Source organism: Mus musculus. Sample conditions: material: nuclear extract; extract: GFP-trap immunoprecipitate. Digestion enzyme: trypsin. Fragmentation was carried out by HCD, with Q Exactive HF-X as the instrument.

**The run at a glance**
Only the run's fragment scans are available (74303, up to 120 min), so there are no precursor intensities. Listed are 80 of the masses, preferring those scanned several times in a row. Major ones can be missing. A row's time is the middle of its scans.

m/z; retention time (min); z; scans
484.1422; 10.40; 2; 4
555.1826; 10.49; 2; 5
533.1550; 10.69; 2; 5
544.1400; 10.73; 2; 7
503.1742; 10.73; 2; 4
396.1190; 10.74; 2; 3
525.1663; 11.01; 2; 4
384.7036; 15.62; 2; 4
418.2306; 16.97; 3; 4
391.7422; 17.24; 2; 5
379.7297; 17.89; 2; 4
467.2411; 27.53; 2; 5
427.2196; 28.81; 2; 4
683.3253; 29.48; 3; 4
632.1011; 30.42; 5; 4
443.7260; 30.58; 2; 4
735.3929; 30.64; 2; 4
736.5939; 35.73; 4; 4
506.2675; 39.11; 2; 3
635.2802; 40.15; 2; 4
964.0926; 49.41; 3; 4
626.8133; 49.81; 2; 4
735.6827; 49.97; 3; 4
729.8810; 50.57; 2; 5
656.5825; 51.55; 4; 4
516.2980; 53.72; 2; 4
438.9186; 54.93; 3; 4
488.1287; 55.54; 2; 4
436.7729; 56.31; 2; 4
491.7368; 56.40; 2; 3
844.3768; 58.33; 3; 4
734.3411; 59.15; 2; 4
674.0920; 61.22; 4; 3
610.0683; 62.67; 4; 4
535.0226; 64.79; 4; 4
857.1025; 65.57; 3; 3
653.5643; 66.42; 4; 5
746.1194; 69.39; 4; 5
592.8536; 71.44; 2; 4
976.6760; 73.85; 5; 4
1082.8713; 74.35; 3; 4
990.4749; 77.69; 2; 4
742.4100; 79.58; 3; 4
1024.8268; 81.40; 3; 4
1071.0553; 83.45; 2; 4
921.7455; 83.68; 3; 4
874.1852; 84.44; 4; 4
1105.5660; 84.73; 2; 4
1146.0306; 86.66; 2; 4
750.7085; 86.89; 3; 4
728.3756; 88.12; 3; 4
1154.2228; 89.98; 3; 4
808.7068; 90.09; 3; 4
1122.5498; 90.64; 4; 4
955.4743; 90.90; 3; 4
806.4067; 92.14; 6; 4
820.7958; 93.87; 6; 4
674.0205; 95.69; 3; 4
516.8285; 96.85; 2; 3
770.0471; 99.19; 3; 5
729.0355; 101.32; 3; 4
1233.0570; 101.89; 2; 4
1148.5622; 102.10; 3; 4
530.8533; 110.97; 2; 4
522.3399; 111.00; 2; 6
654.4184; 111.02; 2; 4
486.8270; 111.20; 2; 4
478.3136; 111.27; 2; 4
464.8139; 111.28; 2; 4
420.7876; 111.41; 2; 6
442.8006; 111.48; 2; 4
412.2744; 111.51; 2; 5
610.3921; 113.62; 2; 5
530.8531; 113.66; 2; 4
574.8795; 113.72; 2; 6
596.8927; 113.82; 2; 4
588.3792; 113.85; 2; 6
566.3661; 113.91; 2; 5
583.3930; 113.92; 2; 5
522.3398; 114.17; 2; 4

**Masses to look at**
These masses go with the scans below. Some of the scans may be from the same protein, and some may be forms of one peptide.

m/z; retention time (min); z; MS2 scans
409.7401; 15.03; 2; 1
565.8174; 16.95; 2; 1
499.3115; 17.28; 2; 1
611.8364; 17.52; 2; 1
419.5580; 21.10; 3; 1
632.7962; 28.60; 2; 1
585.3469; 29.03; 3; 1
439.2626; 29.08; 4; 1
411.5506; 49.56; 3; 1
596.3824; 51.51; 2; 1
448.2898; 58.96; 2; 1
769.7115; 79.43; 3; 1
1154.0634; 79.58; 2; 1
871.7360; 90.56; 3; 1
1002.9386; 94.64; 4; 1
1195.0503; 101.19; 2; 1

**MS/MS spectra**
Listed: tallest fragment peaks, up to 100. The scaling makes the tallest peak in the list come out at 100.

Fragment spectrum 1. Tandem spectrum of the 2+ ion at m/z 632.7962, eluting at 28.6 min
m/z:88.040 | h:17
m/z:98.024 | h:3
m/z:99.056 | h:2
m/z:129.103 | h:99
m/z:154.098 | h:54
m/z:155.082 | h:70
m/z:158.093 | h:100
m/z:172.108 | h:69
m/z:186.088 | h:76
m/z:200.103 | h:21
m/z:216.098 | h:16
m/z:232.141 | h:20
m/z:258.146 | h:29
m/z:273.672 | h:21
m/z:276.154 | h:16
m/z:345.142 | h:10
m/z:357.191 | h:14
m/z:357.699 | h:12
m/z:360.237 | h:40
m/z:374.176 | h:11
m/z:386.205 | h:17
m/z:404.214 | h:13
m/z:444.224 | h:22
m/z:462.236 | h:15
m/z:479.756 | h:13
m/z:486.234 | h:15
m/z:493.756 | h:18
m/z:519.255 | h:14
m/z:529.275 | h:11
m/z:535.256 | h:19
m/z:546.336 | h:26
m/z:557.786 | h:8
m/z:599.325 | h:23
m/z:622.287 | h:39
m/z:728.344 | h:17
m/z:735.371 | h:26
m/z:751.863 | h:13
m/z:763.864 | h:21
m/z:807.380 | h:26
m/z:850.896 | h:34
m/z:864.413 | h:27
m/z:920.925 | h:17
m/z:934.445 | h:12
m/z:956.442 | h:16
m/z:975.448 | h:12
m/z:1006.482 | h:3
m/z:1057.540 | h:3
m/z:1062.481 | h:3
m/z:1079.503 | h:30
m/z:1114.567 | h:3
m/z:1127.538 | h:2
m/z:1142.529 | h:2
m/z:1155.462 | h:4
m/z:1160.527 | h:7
Fragment ions: a2 = 158.093, y1-H2O = 129.103, b2 = 186.088, y5 = 622.287, y9 = 1079.503, y2-NH3 = 258.146, y7 = 864.413, y6 = 735.371, y4 = 535.256, y3-H2O = 386.205, y3 = 404.214, y8-NH3 = 975.448, internal SQE = 345.142, y9-NH3 = 1062.481
Rank 1: NASQELSMEQK
Probability: 99%

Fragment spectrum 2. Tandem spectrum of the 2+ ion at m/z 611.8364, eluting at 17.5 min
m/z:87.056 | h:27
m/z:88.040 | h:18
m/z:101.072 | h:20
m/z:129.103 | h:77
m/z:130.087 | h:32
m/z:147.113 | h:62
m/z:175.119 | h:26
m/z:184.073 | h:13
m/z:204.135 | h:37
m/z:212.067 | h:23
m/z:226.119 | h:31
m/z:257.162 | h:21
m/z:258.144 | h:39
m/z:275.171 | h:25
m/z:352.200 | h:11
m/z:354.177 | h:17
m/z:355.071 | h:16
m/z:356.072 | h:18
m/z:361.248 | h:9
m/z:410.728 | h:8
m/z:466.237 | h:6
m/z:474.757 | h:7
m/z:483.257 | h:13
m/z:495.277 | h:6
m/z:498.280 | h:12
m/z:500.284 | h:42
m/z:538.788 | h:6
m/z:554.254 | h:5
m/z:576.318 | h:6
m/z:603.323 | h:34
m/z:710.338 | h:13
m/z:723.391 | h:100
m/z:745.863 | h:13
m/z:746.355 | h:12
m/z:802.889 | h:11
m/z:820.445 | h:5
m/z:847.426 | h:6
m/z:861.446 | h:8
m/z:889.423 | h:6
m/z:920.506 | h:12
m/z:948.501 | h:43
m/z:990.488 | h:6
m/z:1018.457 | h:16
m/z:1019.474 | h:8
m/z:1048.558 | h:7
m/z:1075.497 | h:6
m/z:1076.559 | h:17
Fragment ions: b8 = 723.391, y1-H2O = 129.103, y1 = 147.113, b10 = 948.501, y4 = 500.284, y2-NH3 = 258.144, prec-NH3(2+) = 603.323, y1-NH3 = 130.087, internal PQ = 226.119, imm(N) = 87.056, y2 = 275.171, y2-H2O = 257.162, a2 = 101.072, internal PQQ = 354.177, b11 = 1076.559, y4-NH3 = 483.257, b5 = 498.280, a10 = 920.506, b9(2+) = 410.728, b10(2+) = 474.757, b10-NH3(2+) = 466.237, y11(2+) = 576.318, b11(2+) = 538.788, b9 = 820.445
Rank 1: AGNVRGPAPQQK
Probability: 99%

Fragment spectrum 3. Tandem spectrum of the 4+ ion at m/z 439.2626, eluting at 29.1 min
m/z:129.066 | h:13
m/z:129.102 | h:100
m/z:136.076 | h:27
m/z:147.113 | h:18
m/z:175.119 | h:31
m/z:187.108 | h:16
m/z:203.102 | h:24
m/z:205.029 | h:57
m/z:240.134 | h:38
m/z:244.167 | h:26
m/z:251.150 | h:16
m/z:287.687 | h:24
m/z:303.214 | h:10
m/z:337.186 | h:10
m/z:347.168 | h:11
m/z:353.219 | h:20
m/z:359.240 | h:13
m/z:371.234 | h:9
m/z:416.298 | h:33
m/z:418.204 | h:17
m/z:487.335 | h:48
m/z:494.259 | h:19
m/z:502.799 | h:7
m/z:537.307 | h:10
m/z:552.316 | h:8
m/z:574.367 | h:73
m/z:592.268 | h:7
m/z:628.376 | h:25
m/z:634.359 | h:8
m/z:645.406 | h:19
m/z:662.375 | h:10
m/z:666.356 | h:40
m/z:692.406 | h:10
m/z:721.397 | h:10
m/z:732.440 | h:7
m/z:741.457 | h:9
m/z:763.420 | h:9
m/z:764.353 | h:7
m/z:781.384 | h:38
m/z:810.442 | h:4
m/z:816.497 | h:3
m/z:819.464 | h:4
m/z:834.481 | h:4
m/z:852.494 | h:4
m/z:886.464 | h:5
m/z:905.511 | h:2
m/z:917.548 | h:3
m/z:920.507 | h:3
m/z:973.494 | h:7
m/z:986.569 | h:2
Fragment ions: y1-H2O = 129.102, y5 = 574.367, y4 = 487.335, b2-H2O = 240.134, y3 = 416.298, y4(2+) = 244.167, y6-NH3 = 628.376, y5(2+) = 287.687, b3-H2O = 353.219, y6 = 645.406, y1 = 147.113, y2 = 303.214, y13(2+) = 692.406, b3 = 371.234, b12(2+) = 634.359, y7 = 732.440, b9-H2O(2+) = 502.799, y8 = 819.464, b7-H2O = 816.497, b8-H2O = 917.548, y9 = 920.507
Rank 1: EKLPRPLTSSASAIRK
Probability: 99%

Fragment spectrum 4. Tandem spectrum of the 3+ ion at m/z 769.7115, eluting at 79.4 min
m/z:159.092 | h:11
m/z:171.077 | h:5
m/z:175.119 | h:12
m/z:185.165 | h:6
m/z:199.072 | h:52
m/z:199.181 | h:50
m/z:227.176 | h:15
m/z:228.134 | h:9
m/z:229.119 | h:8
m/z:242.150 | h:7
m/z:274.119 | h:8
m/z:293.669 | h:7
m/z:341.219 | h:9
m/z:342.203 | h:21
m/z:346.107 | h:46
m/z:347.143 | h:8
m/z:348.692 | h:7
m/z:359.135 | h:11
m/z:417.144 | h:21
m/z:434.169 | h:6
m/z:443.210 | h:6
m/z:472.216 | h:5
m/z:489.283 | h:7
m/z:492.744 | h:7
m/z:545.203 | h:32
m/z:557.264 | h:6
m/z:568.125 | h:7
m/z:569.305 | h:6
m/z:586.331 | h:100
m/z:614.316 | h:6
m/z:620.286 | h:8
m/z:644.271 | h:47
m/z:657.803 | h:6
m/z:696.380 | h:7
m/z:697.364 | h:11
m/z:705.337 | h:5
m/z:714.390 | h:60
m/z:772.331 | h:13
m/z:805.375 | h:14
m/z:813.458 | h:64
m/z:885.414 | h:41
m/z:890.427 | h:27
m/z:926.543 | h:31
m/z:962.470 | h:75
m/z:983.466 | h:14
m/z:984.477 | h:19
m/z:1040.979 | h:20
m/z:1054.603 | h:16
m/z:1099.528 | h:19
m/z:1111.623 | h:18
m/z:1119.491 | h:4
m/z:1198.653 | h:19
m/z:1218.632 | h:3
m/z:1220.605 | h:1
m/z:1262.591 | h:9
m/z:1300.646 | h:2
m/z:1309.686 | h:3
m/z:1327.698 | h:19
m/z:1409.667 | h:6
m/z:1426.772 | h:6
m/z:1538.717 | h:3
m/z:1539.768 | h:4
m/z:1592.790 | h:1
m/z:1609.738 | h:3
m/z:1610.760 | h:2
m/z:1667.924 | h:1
Fragment ions: y8 = 962.470, a2 = 199.181, y15(2+) = 890.427, b3 = 342.203, y17(2+) = 1040.979, y9 = 1099.528, b2 = 227.176, y16(2+) = 983.466, y13(2+) = 805.375, y1 = 175.119, internal DWG = 359.135, imm(W) = 159.092, y10 = 1262.591, internal GLA = 242.150, y11 = 1409.667, y11(2+) = 705.337, internal IDWG = 472.216, y12 = 1538.717, y13 = 1609.738, b14-NH3 = 1610.760
Rank 1: LIDWGLAEFYHPGQEYNVR
Probability: 99%

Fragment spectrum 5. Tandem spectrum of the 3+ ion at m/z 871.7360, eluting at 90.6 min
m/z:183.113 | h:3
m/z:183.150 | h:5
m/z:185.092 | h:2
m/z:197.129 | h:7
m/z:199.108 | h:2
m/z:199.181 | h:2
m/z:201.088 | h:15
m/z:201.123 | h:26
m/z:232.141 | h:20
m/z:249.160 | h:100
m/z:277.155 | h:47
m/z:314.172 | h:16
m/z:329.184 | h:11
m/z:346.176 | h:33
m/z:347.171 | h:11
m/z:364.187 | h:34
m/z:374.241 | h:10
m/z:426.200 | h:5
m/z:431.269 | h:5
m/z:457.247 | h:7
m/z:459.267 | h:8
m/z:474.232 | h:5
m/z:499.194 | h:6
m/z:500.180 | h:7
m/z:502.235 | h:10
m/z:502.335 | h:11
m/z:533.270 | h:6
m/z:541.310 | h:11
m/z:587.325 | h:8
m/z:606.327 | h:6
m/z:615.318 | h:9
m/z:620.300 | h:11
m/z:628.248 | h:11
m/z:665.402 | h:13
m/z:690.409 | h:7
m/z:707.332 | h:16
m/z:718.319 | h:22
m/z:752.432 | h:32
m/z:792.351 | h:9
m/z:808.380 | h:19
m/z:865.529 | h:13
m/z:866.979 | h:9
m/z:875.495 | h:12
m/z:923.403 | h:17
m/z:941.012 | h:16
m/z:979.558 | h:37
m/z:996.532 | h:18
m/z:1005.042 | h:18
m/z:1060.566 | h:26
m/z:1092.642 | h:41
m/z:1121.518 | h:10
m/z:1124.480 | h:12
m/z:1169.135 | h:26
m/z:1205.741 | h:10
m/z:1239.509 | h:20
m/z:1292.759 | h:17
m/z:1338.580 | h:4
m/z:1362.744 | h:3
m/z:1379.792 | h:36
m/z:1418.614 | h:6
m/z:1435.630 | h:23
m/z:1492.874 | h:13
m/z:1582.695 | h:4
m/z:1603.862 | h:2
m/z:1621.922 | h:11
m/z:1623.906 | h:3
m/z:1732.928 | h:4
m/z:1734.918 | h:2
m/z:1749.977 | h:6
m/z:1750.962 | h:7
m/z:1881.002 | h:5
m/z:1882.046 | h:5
Fragment ions: y14 = 1435.630, y14(2+) = 718.319, y12 = 1239.509, y2 = 232.141, y8 = 808.380, y9 = 923.403, b3 = 314.172, y7 = 707.332, b2 = 201.088, y11 = 1124.480, y3 = 347.171, y6 = 620.300, b5 = 502.235, b6 = 615.318, a6 = 587.325, y5 = 533.270, y14-NH3 = 1418.614, internal PVDN = 426.200, y15 = 1582.695, y13 = 1338.580
Rank 1: AELMGISTDIFPVDNSDTSSSVDGR
Probability: 99%

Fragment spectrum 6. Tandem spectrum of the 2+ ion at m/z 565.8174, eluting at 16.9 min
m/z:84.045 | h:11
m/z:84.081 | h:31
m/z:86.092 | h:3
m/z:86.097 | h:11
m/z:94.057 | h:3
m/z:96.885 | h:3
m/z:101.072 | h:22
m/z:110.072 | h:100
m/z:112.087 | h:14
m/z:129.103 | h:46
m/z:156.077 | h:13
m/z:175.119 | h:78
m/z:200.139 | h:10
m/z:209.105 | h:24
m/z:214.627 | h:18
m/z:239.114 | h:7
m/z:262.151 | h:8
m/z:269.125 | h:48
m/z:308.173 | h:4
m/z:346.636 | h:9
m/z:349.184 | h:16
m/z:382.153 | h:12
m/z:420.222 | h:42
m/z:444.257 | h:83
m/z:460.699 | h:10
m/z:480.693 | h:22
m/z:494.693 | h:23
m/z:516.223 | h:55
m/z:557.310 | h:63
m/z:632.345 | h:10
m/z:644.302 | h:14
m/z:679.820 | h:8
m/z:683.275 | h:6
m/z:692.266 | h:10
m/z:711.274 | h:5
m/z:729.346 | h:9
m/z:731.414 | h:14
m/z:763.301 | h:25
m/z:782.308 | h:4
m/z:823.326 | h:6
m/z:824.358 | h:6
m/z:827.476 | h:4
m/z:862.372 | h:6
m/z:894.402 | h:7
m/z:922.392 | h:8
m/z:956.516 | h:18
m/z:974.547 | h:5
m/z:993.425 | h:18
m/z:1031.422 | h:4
Fragment ions: y7(2+) = 444.257, y1 = 175.119, prec-NH3(2+) = 557.310, imm(K-NH3) = 84.081, imm(Q) = 101.072, b8 = 956.516, y6 = 731.414, imm(R-NH3) = 112.087, imm(E-H2O) = 84.045, y5 = 632.345, b7 = 827.476
Rank 1: KDRVTVQER
Probability: 98%

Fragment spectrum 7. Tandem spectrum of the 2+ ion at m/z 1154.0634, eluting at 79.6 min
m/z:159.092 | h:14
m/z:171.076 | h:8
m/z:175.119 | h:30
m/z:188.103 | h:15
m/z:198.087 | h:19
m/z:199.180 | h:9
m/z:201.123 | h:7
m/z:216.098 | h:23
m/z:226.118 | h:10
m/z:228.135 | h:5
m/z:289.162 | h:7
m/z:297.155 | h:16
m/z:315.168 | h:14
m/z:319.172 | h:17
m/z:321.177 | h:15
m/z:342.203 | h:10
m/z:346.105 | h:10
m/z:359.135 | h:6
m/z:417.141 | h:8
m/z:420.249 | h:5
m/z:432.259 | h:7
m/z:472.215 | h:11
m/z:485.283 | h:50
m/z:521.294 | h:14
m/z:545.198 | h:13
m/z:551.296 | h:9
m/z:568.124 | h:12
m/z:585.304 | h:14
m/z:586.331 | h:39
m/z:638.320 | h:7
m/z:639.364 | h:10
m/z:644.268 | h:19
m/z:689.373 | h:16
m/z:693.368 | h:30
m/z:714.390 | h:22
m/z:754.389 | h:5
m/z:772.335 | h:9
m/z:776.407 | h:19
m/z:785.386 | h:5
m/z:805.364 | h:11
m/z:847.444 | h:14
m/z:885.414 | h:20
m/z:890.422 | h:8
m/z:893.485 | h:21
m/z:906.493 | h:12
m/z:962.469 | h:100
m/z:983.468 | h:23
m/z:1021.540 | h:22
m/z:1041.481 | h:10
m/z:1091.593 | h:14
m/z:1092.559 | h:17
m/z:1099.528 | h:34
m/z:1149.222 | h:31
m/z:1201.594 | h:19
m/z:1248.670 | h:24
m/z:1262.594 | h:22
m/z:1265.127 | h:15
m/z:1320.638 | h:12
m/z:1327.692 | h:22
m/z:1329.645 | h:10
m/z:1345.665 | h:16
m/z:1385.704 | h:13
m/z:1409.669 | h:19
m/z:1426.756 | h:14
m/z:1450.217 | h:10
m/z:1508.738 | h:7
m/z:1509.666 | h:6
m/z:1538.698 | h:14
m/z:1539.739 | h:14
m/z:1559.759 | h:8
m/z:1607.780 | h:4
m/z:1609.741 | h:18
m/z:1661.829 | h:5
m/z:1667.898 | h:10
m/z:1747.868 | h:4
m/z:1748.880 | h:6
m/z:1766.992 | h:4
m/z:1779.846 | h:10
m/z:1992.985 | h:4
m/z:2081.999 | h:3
Same neutral mass as scan 4, at another charge and at about the same time. The peaks in common include that scan's y8, y9, y10, y11, y12, y13, y15(2+) and y16(2+).
Fragment ions: y8 = 962.469, y9 = 1099.528, y1 = 175.119, y16(2+) = 983.468, y10 = 1262.594, y11 = 1409.669, y13 = 1609.741, b11 = 1345.665, y12 = 1538.698, b5 = 585.304, imm(W) = 159.092, b3 = 342.203, y15 = 1779.846, a2 = 199.180, y4 = 551.296, y15(2+) = 890.422, internal DWG = 359.135
Rank 1: LIDWGLAEFYHPGQEYNVR
Probability: 99%

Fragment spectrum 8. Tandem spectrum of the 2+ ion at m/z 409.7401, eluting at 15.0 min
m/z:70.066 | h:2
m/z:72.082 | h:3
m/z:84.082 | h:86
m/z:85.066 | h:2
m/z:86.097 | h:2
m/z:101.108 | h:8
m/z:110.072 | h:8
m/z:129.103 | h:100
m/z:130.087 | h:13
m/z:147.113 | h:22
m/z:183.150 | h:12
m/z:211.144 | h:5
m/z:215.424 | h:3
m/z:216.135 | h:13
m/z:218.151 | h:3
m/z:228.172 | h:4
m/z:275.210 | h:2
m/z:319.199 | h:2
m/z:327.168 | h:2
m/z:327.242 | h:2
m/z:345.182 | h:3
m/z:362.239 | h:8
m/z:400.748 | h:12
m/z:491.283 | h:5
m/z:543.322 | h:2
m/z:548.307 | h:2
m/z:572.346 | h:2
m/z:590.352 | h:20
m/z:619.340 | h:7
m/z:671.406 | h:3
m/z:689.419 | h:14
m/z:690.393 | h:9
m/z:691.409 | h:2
Fragment ions: y1-H2O = 129.103, imm(K-NH3) = 84.082, y1 = 147.113, y1-NH3 = 130.087, a1 = 101.108, y7 = 619.340, y5 = 491.283, y2 = 218.151, y3 = 319.199, y6 = 548.307
Rank 1: KAAGTATAK
Probability: 99%
Probable second peptide in the scan: KVVESKK [z=2] - b2 = 228.172, y2 = 275.210, b3 = 327.242, y3 = 362.239, y5 = 590.352, b6 = 671.406, y6 = 689.419

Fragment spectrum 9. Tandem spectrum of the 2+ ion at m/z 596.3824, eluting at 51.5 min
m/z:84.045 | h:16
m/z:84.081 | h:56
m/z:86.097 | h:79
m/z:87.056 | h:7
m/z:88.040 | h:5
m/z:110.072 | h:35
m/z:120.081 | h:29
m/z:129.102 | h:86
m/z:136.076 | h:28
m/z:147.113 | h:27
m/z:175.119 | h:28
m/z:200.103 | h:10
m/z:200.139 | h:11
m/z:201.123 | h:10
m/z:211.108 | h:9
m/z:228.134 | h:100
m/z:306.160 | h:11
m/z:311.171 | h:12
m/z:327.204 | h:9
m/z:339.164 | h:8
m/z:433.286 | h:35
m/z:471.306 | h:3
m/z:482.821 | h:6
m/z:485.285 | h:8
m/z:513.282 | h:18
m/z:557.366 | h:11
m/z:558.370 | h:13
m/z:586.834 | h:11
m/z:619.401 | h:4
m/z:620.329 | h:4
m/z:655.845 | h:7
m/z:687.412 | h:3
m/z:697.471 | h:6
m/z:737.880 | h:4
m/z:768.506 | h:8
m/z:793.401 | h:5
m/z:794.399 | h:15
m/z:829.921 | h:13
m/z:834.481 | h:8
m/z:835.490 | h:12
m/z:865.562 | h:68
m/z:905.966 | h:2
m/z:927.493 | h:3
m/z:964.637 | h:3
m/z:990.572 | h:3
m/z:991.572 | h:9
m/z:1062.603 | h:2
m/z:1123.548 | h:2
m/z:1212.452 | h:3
Fragment ions: b2 = 228.134, y1-H2O = 129.102, imm(L/I) = 86.097, y8 = 865.562, imm(K-NH3) = 84.081, y8(2+) = 433.286, y1 = 147.113, internal NVP = 311.171, a2 = 200.139, b2-NH3 = 211.108, b3 = 327.204, y7 = 768.506, imm(N) = 87.056, y9(2+) = 482.821, y6 = 697.471, y9 = 964.637, y4 = 471.306
Rank 1: LNVPAILRAPK
Probability: 99%

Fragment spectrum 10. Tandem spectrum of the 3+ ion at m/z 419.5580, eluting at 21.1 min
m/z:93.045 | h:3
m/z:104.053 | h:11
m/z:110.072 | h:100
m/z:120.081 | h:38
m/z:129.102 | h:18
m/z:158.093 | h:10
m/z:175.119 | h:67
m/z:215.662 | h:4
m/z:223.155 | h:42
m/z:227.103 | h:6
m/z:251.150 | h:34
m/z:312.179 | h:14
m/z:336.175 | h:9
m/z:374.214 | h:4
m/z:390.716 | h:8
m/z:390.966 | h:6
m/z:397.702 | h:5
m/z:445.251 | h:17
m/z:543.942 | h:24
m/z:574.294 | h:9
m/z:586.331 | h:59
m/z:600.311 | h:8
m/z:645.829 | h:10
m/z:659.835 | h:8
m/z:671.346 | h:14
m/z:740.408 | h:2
Fragment ions: y1 = 175.119, y4 = 445.251, y6 = 671.346, y1-NH3 = 158.093, y5 = 574.294, y6(2+) = 336.175, b7-H2O(2+) = 397.702, y3 = 374.214
Rank 1: EKQLSPEAQAR
Probability: 98%

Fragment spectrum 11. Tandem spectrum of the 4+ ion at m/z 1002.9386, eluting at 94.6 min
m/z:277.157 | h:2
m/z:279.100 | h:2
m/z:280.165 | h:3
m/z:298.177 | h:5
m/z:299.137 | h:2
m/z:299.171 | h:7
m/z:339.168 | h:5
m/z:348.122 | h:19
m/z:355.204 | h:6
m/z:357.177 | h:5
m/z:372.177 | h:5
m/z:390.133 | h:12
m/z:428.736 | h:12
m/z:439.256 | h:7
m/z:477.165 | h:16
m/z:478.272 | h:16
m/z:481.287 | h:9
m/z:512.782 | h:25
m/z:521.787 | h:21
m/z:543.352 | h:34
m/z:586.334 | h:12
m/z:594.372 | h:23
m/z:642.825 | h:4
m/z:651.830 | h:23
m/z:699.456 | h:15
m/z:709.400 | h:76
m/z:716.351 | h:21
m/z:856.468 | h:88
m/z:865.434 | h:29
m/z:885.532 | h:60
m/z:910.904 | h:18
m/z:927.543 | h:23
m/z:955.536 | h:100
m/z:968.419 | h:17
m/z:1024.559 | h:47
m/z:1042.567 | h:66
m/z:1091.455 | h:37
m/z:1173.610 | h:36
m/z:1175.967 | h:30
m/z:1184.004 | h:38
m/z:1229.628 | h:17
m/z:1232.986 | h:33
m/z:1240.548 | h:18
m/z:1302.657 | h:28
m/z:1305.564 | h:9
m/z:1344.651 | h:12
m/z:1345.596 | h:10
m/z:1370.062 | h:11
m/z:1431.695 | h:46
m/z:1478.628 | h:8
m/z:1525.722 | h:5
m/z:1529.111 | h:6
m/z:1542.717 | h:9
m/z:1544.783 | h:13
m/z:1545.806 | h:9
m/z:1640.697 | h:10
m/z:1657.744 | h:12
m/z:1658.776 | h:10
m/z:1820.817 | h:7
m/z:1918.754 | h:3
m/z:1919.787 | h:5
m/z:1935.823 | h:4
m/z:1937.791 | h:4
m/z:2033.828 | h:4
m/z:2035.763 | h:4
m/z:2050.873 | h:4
Fragment ions: b8 = 955.536, b7 = 856.468, b6 = 709.400, b9 = 1042.567, y7 = 885.532, b9-H2O = 1024.559, b12 = 1431.695, y20-H3PO4(2+) = 1184.004, y18-H3PO4(2+) = 1091.455, b10 = 1173.610, y5 = 543.352, y20(2+) = 1232.986, y19(2+) = 1175.967, b15(2+) = 865.434, b11 = 1302.657, b9-H2O(2+) = 512.782, a8 = 927.543, b11(2+) = 651.830, b5 = 594.372, b12(2+) = 716.351, b9(2+) = 521.787, internal SME = 348.122, y15-H3PO4(2+) = 910.904, y21-H3PO4(2+) = 1240.548, y10 = 1229.628, y16-H3PO4(2+) = 968.419, internal SMEE = 477.165, b8(2+) = 478.272, y6 = 699.456, b13 = 1544.783, y14-H3PO4 = 1657.744, b7(2+) = 428.736, internal MEE = 390.133, y11 = 1344.651, y13 = 1640.697, y13-H3PO4 = 1542.717, b4 = 481.287, y25-H3PO4(2+) = 1478.628, internal LNA = 299.171, internal PLLD = 439.256, y15-H3PO4 = 1820.817, b6(2+) = 355.204, internal EEL = 372.177, internal ELN = 357.177, internal ELN-H2O = 339.168, internal PTV = 298.177, y17-H3PO4 = 2050.873, y16-H3PO4 = 1935.823, b11-H2O(2+) = 642.825, y16 = 2033.828, internal PTV-H2O = 280.165, internal DY = 279.100
Rank 1: NRPLLDFVSMEELNAMDDYDS[Phospho]EDDNDWRPTVVK
Probability: 98%

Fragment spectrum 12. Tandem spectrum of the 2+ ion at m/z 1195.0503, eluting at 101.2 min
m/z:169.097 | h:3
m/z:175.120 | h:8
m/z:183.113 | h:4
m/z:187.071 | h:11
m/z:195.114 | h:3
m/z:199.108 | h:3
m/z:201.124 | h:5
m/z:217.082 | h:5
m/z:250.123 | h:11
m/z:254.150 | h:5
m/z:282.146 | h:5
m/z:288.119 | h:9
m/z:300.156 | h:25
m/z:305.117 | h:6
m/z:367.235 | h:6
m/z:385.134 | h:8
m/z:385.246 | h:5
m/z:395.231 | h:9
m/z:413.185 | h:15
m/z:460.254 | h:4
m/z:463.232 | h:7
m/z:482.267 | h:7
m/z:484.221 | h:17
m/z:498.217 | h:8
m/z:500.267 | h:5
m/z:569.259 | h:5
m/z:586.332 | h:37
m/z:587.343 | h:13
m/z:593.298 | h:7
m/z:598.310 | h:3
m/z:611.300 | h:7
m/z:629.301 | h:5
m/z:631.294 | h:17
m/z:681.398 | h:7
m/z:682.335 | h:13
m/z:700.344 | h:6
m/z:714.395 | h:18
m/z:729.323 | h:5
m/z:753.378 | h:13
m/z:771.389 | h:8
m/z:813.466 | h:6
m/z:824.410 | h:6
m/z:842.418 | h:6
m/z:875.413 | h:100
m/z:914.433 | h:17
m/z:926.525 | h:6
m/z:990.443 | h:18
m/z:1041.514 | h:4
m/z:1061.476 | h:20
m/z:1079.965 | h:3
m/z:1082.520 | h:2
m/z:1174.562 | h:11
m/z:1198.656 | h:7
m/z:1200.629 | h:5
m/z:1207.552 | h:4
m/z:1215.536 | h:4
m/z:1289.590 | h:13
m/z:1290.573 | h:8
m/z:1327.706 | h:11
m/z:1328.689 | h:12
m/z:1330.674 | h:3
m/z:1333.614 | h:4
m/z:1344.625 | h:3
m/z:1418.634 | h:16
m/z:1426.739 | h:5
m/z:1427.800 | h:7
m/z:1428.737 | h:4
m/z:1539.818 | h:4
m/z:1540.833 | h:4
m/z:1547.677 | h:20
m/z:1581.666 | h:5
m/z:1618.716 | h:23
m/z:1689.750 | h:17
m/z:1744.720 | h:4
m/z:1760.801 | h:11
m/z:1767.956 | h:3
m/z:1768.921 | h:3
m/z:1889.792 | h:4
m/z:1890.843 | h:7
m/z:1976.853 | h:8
Fragment ions: y7 = 875.413, b3 = 300.156, y14 = 1618.716, y9 = 1061.476, y13 = 1547.677, y8 = 990.443, y5 = 631.294, y4 = 484.221, y15 = 1689.750, y12 = 1418.634, y3 = 413.185, b8-H2O = 753.378, y11 = 1289.590, b7-H2O = 682.335, y10 = 1174.562, y16 = 1760.801, b2 = 187.071, y2 = 250.123, b4-H2O = 395.231, internal SEA = 288.119, b8 = 771.389, y18 = 1976.853, b5-H2O = 482.267, internal PFFA = 463.232, b6-H2O = 611.300, b7 = 700.344, b9 = 842.418, b9-H2O = 824.410, b3-H2O = 282.146, internal SE = 217.082, internal LS = 201.124, b5 = 500.267, b12 = 1215.536, internal LS-H2O = 183.113
Rank 1: EGLLSEAAAEEDIADPFFAYCK
Probability: 99%

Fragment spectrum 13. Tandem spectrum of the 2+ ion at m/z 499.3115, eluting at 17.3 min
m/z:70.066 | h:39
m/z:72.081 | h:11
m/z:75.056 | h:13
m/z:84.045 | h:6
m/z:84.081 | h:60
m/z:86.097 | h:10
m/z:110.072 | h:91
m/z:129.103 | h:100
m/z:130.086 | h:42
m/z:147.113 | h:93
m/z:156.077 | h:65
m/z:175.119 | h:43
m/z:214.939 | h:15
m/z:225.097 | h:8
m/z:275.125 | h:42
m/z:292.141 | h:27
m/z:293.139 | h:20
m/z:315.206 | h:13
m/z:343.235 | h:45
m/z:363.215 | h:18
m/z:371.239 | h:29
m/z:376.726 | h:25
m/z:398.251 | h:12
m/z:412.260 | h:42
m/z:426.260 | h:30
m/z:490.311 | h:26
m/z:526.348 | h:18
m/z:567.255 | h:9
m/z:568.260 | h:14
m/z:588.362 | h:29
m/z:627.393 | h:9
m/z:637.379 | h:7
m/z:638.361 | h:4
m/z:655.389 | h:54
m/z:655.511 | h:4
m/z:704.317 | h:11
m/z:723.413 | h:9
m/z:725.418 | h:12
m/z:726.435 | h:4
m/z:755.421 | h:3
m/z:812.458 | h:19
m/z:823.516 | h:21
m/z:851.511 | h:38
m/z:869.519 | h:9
Fragment ions: y1-H2O = 129.103, y1 = 147.113, imm(K-NH3) = 84.081, b5 = 655.389, y3 = 343.235, y7-H2O(2+) = 412.260, y1-NH3 = 130.086, imm(P) = 70.066, b7 = 851.511, b7(2+) = 426.260, prec-H2O(2+) = 490.311, b6(2+) = 376.726, a7 = 823.516, b4 = 526.348, b3 = 398.251, imm(V) = 72.081, imm(L/I) = 86.097, a5 = 627.393, b5-H2O = 637.379, imm(E-H2O) = 84.045, b5-NH3 = 638.361
Rank 1: RQIKEPVK
Probability: 95%

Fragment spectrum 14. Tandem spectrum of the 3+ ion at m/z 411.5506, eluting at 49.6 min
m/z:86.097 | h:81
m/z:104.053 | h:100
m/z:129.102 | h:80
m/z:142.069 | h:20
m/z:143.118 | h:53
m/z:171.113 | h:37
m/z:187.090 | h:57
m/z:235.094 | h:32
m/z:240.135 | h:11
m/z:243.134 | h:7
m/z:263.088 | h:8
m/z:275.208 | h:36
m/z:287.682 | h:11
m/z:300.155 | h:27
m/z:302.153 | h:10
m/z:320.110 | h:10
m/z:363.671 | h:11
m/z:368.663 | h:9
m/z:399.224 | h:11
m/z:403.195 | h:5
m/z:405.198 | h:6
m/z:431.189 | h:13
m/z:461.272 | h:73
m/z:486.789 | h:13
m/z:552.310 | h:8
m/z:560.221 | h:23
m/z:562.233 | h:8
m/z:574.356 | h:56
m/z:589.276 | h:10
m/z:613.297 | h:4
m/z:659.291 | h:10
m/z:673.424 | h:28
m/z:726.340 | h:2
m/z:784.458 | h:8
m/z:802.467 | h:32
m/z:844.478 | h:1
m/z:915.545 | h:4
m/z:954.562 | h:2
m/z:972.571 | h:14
Fragment ions: imm(L/I) = 86.097, y1-H2O = 129.102, y4 = 461.272, y5 = 574.356, y5(2+) = 287.682, b6 = 659.291, b2 = 243.134
Rank 1: ELVDDSITNVK
Probability: 90%
Probable second peptide in the scan: MMGLEVLGEKK [z=3] - b2 = 263.088, y2 = 275.208, b3 = 320.110, y6 = 673.424, y7 = 802.467, y9 = 972.571

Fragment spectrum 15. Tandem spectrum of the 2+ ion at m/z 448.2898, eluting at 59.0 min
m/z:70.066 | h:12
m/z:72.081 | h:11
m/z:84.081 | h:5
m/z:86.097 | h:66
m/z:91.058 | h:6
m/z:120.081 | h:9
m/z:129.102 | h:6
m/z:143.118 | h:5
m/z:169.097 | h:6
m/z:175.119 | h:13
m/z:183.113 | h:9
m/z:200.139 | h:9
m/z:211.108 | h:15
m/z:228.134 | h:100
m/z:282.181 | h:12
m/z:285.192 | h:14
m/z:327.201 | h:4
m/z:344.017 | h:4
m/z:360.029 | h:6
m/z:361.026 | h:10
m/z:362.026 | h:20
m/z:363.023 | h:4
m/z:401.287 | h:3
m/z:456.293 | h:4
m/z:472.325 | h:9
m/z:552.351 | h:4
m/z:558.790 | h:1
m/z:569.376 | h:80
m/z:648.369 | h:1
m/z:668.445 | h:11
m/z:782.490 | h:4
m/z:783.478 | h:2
Compared with scan 9, the neutral mass is about 296.19 Da lighter. Shared peaks include that scan's b2 and b3. Shifted by that mass, divided by the ion's charge: scan 9's y4 to 175.119 (y1 here), y6 to 401.287 (y3 here), y7 to 472.325 (y4 here), y8 to 569.376 (y5 here), y8(2+) to 285.192 (y5(2+) here).
Fragment ions: b2 = 228.134, y5 = 569.376, imm(L/I) = 86.097, b2-NH3 = 211.108, y5(2+) = 285.192, y1 = 175.119, imm(P) = 70.066, internal PAI = 282.181, imm(V) = 72.081, y6 = 668.445, a2 = 200.139, y4 = 472.325, internal PA = 169.097, y7 = 782.490, b3 = 327.201, y5-NH3 = 552.351, y3 = 401.287
Rank 1: LNVPAILR
Probability: 99%

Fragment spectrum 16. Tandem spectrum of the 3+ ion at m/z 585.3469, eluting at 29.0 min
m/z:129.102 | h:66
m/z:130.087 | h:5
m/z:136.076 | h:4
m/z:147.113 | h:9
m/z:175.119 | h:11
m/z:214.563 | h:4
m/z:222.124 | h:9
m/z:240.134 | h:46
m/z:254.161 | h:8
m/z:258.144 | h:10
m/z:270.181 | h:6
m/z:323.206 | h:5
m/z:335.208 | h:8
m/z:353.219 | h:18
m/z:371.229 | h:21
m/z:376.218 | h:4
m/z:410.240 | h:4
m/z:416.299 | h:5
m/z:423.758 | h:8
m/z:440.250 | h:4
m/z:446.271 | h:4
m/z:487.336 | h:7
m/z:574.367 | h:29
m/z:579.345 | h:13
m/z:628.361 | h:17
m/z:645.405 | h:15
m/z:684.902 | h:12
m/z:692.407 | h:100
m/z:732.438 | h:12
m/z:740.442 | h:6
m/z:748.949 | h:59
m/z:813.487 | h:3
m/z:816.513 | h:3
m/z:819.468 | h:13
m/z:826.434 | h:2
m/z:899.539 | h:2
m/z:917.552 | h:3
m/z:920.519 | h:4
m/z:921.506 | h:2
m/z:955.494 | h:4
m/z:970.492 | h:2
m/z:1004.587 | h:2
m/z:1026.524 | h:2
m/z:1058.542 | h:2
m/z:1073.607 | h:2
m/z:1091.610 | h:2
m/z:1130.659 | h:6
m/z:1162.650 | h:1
Same neutral mass as scan 3, in a different charge state and at about the same time. Shared peaks include that scan's y3, y4, y5, y6, y7, y8, y9 and y13(2+).
Fragment ions: y13(2+) = 692.407, y1-H2O = 129.102, y14(2+) = 748.949, b2-H2O = 240.134, y5 = 574.367, b3 = 371.229, b3-H2O = 353.219, y6 = 645.405, y8 = 819.468, prec-H2O(3+) = 579.345, y7 = 732.438, b2 = 258.144, y1 = 147.113, internal PR = 254.161, y4 = 487.336, y11 = 1130.659, y14-NH3(2+) = 740.442, y3 = 416.299, y1-NH3 = 130.087, y6(2+) = 323.206, y9 = 920.519, y8(2+) = 410.240, b7-H2O = 816.513, b8-H2O = 917.552, b9-H2O = 1004.587, b11-H2O = 1162.650
Rank 1: EKLPRPLTSSASAIRK
Probability: 99%

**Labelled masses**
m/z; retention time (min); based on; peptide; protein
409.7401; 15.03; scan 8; KAAGTATAK; H1-4
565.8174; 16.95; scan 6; KDRVTVQER; Mfap1a
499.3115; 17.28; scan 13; RQIKEPVK; Phf14
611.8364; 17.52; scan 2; AGNVRGPAPQQK; Ccna2
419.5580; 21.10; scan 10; EKQLSPEAQAR; Phf14
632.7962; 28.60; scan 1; NASQELSMEQK; Phf14
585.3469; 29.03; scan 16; EKLPRPLTSSASAIRK; Phf14
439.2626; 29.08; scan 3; EKLPRPLTSSASAIRK; Phf14
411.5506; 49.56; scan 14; ELVDDSITNVK; Pcmt1
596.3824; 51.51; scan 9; LNVPAILRAPK; Phf14
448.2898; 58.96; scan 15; LNVPAILR; Phf14
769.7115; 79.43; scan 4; LIDWGLAEFYHPGQEYNVR; Csnk2a1
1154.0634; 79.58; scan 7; LIDWGLAEFYHPGQEYNVR; Csnk2a1
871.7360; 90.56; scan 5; AELMGISTDIFPVDNSDTSSSVDGR; Phf14
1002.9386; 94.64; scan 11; NRPLLDFVSMEELNAMDDYDS[Phospho]EDDNDWRPTVVK; Phf14
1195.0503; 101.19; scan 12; EGLLSEAAAEEDIADPFFAYCK; Phf14

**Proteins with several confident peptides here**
- Scans 1, 3, 5, 9, 10, 11, 12, 13, 15 and 16: 9 peptides of PHD finger protein 14 (Phf14, Q9D4H9). These scans cover residues 181-213, 468-489, 519-529, 556-571, 576-600, 687-697, 795-802 and 927-937 of its 941 residues.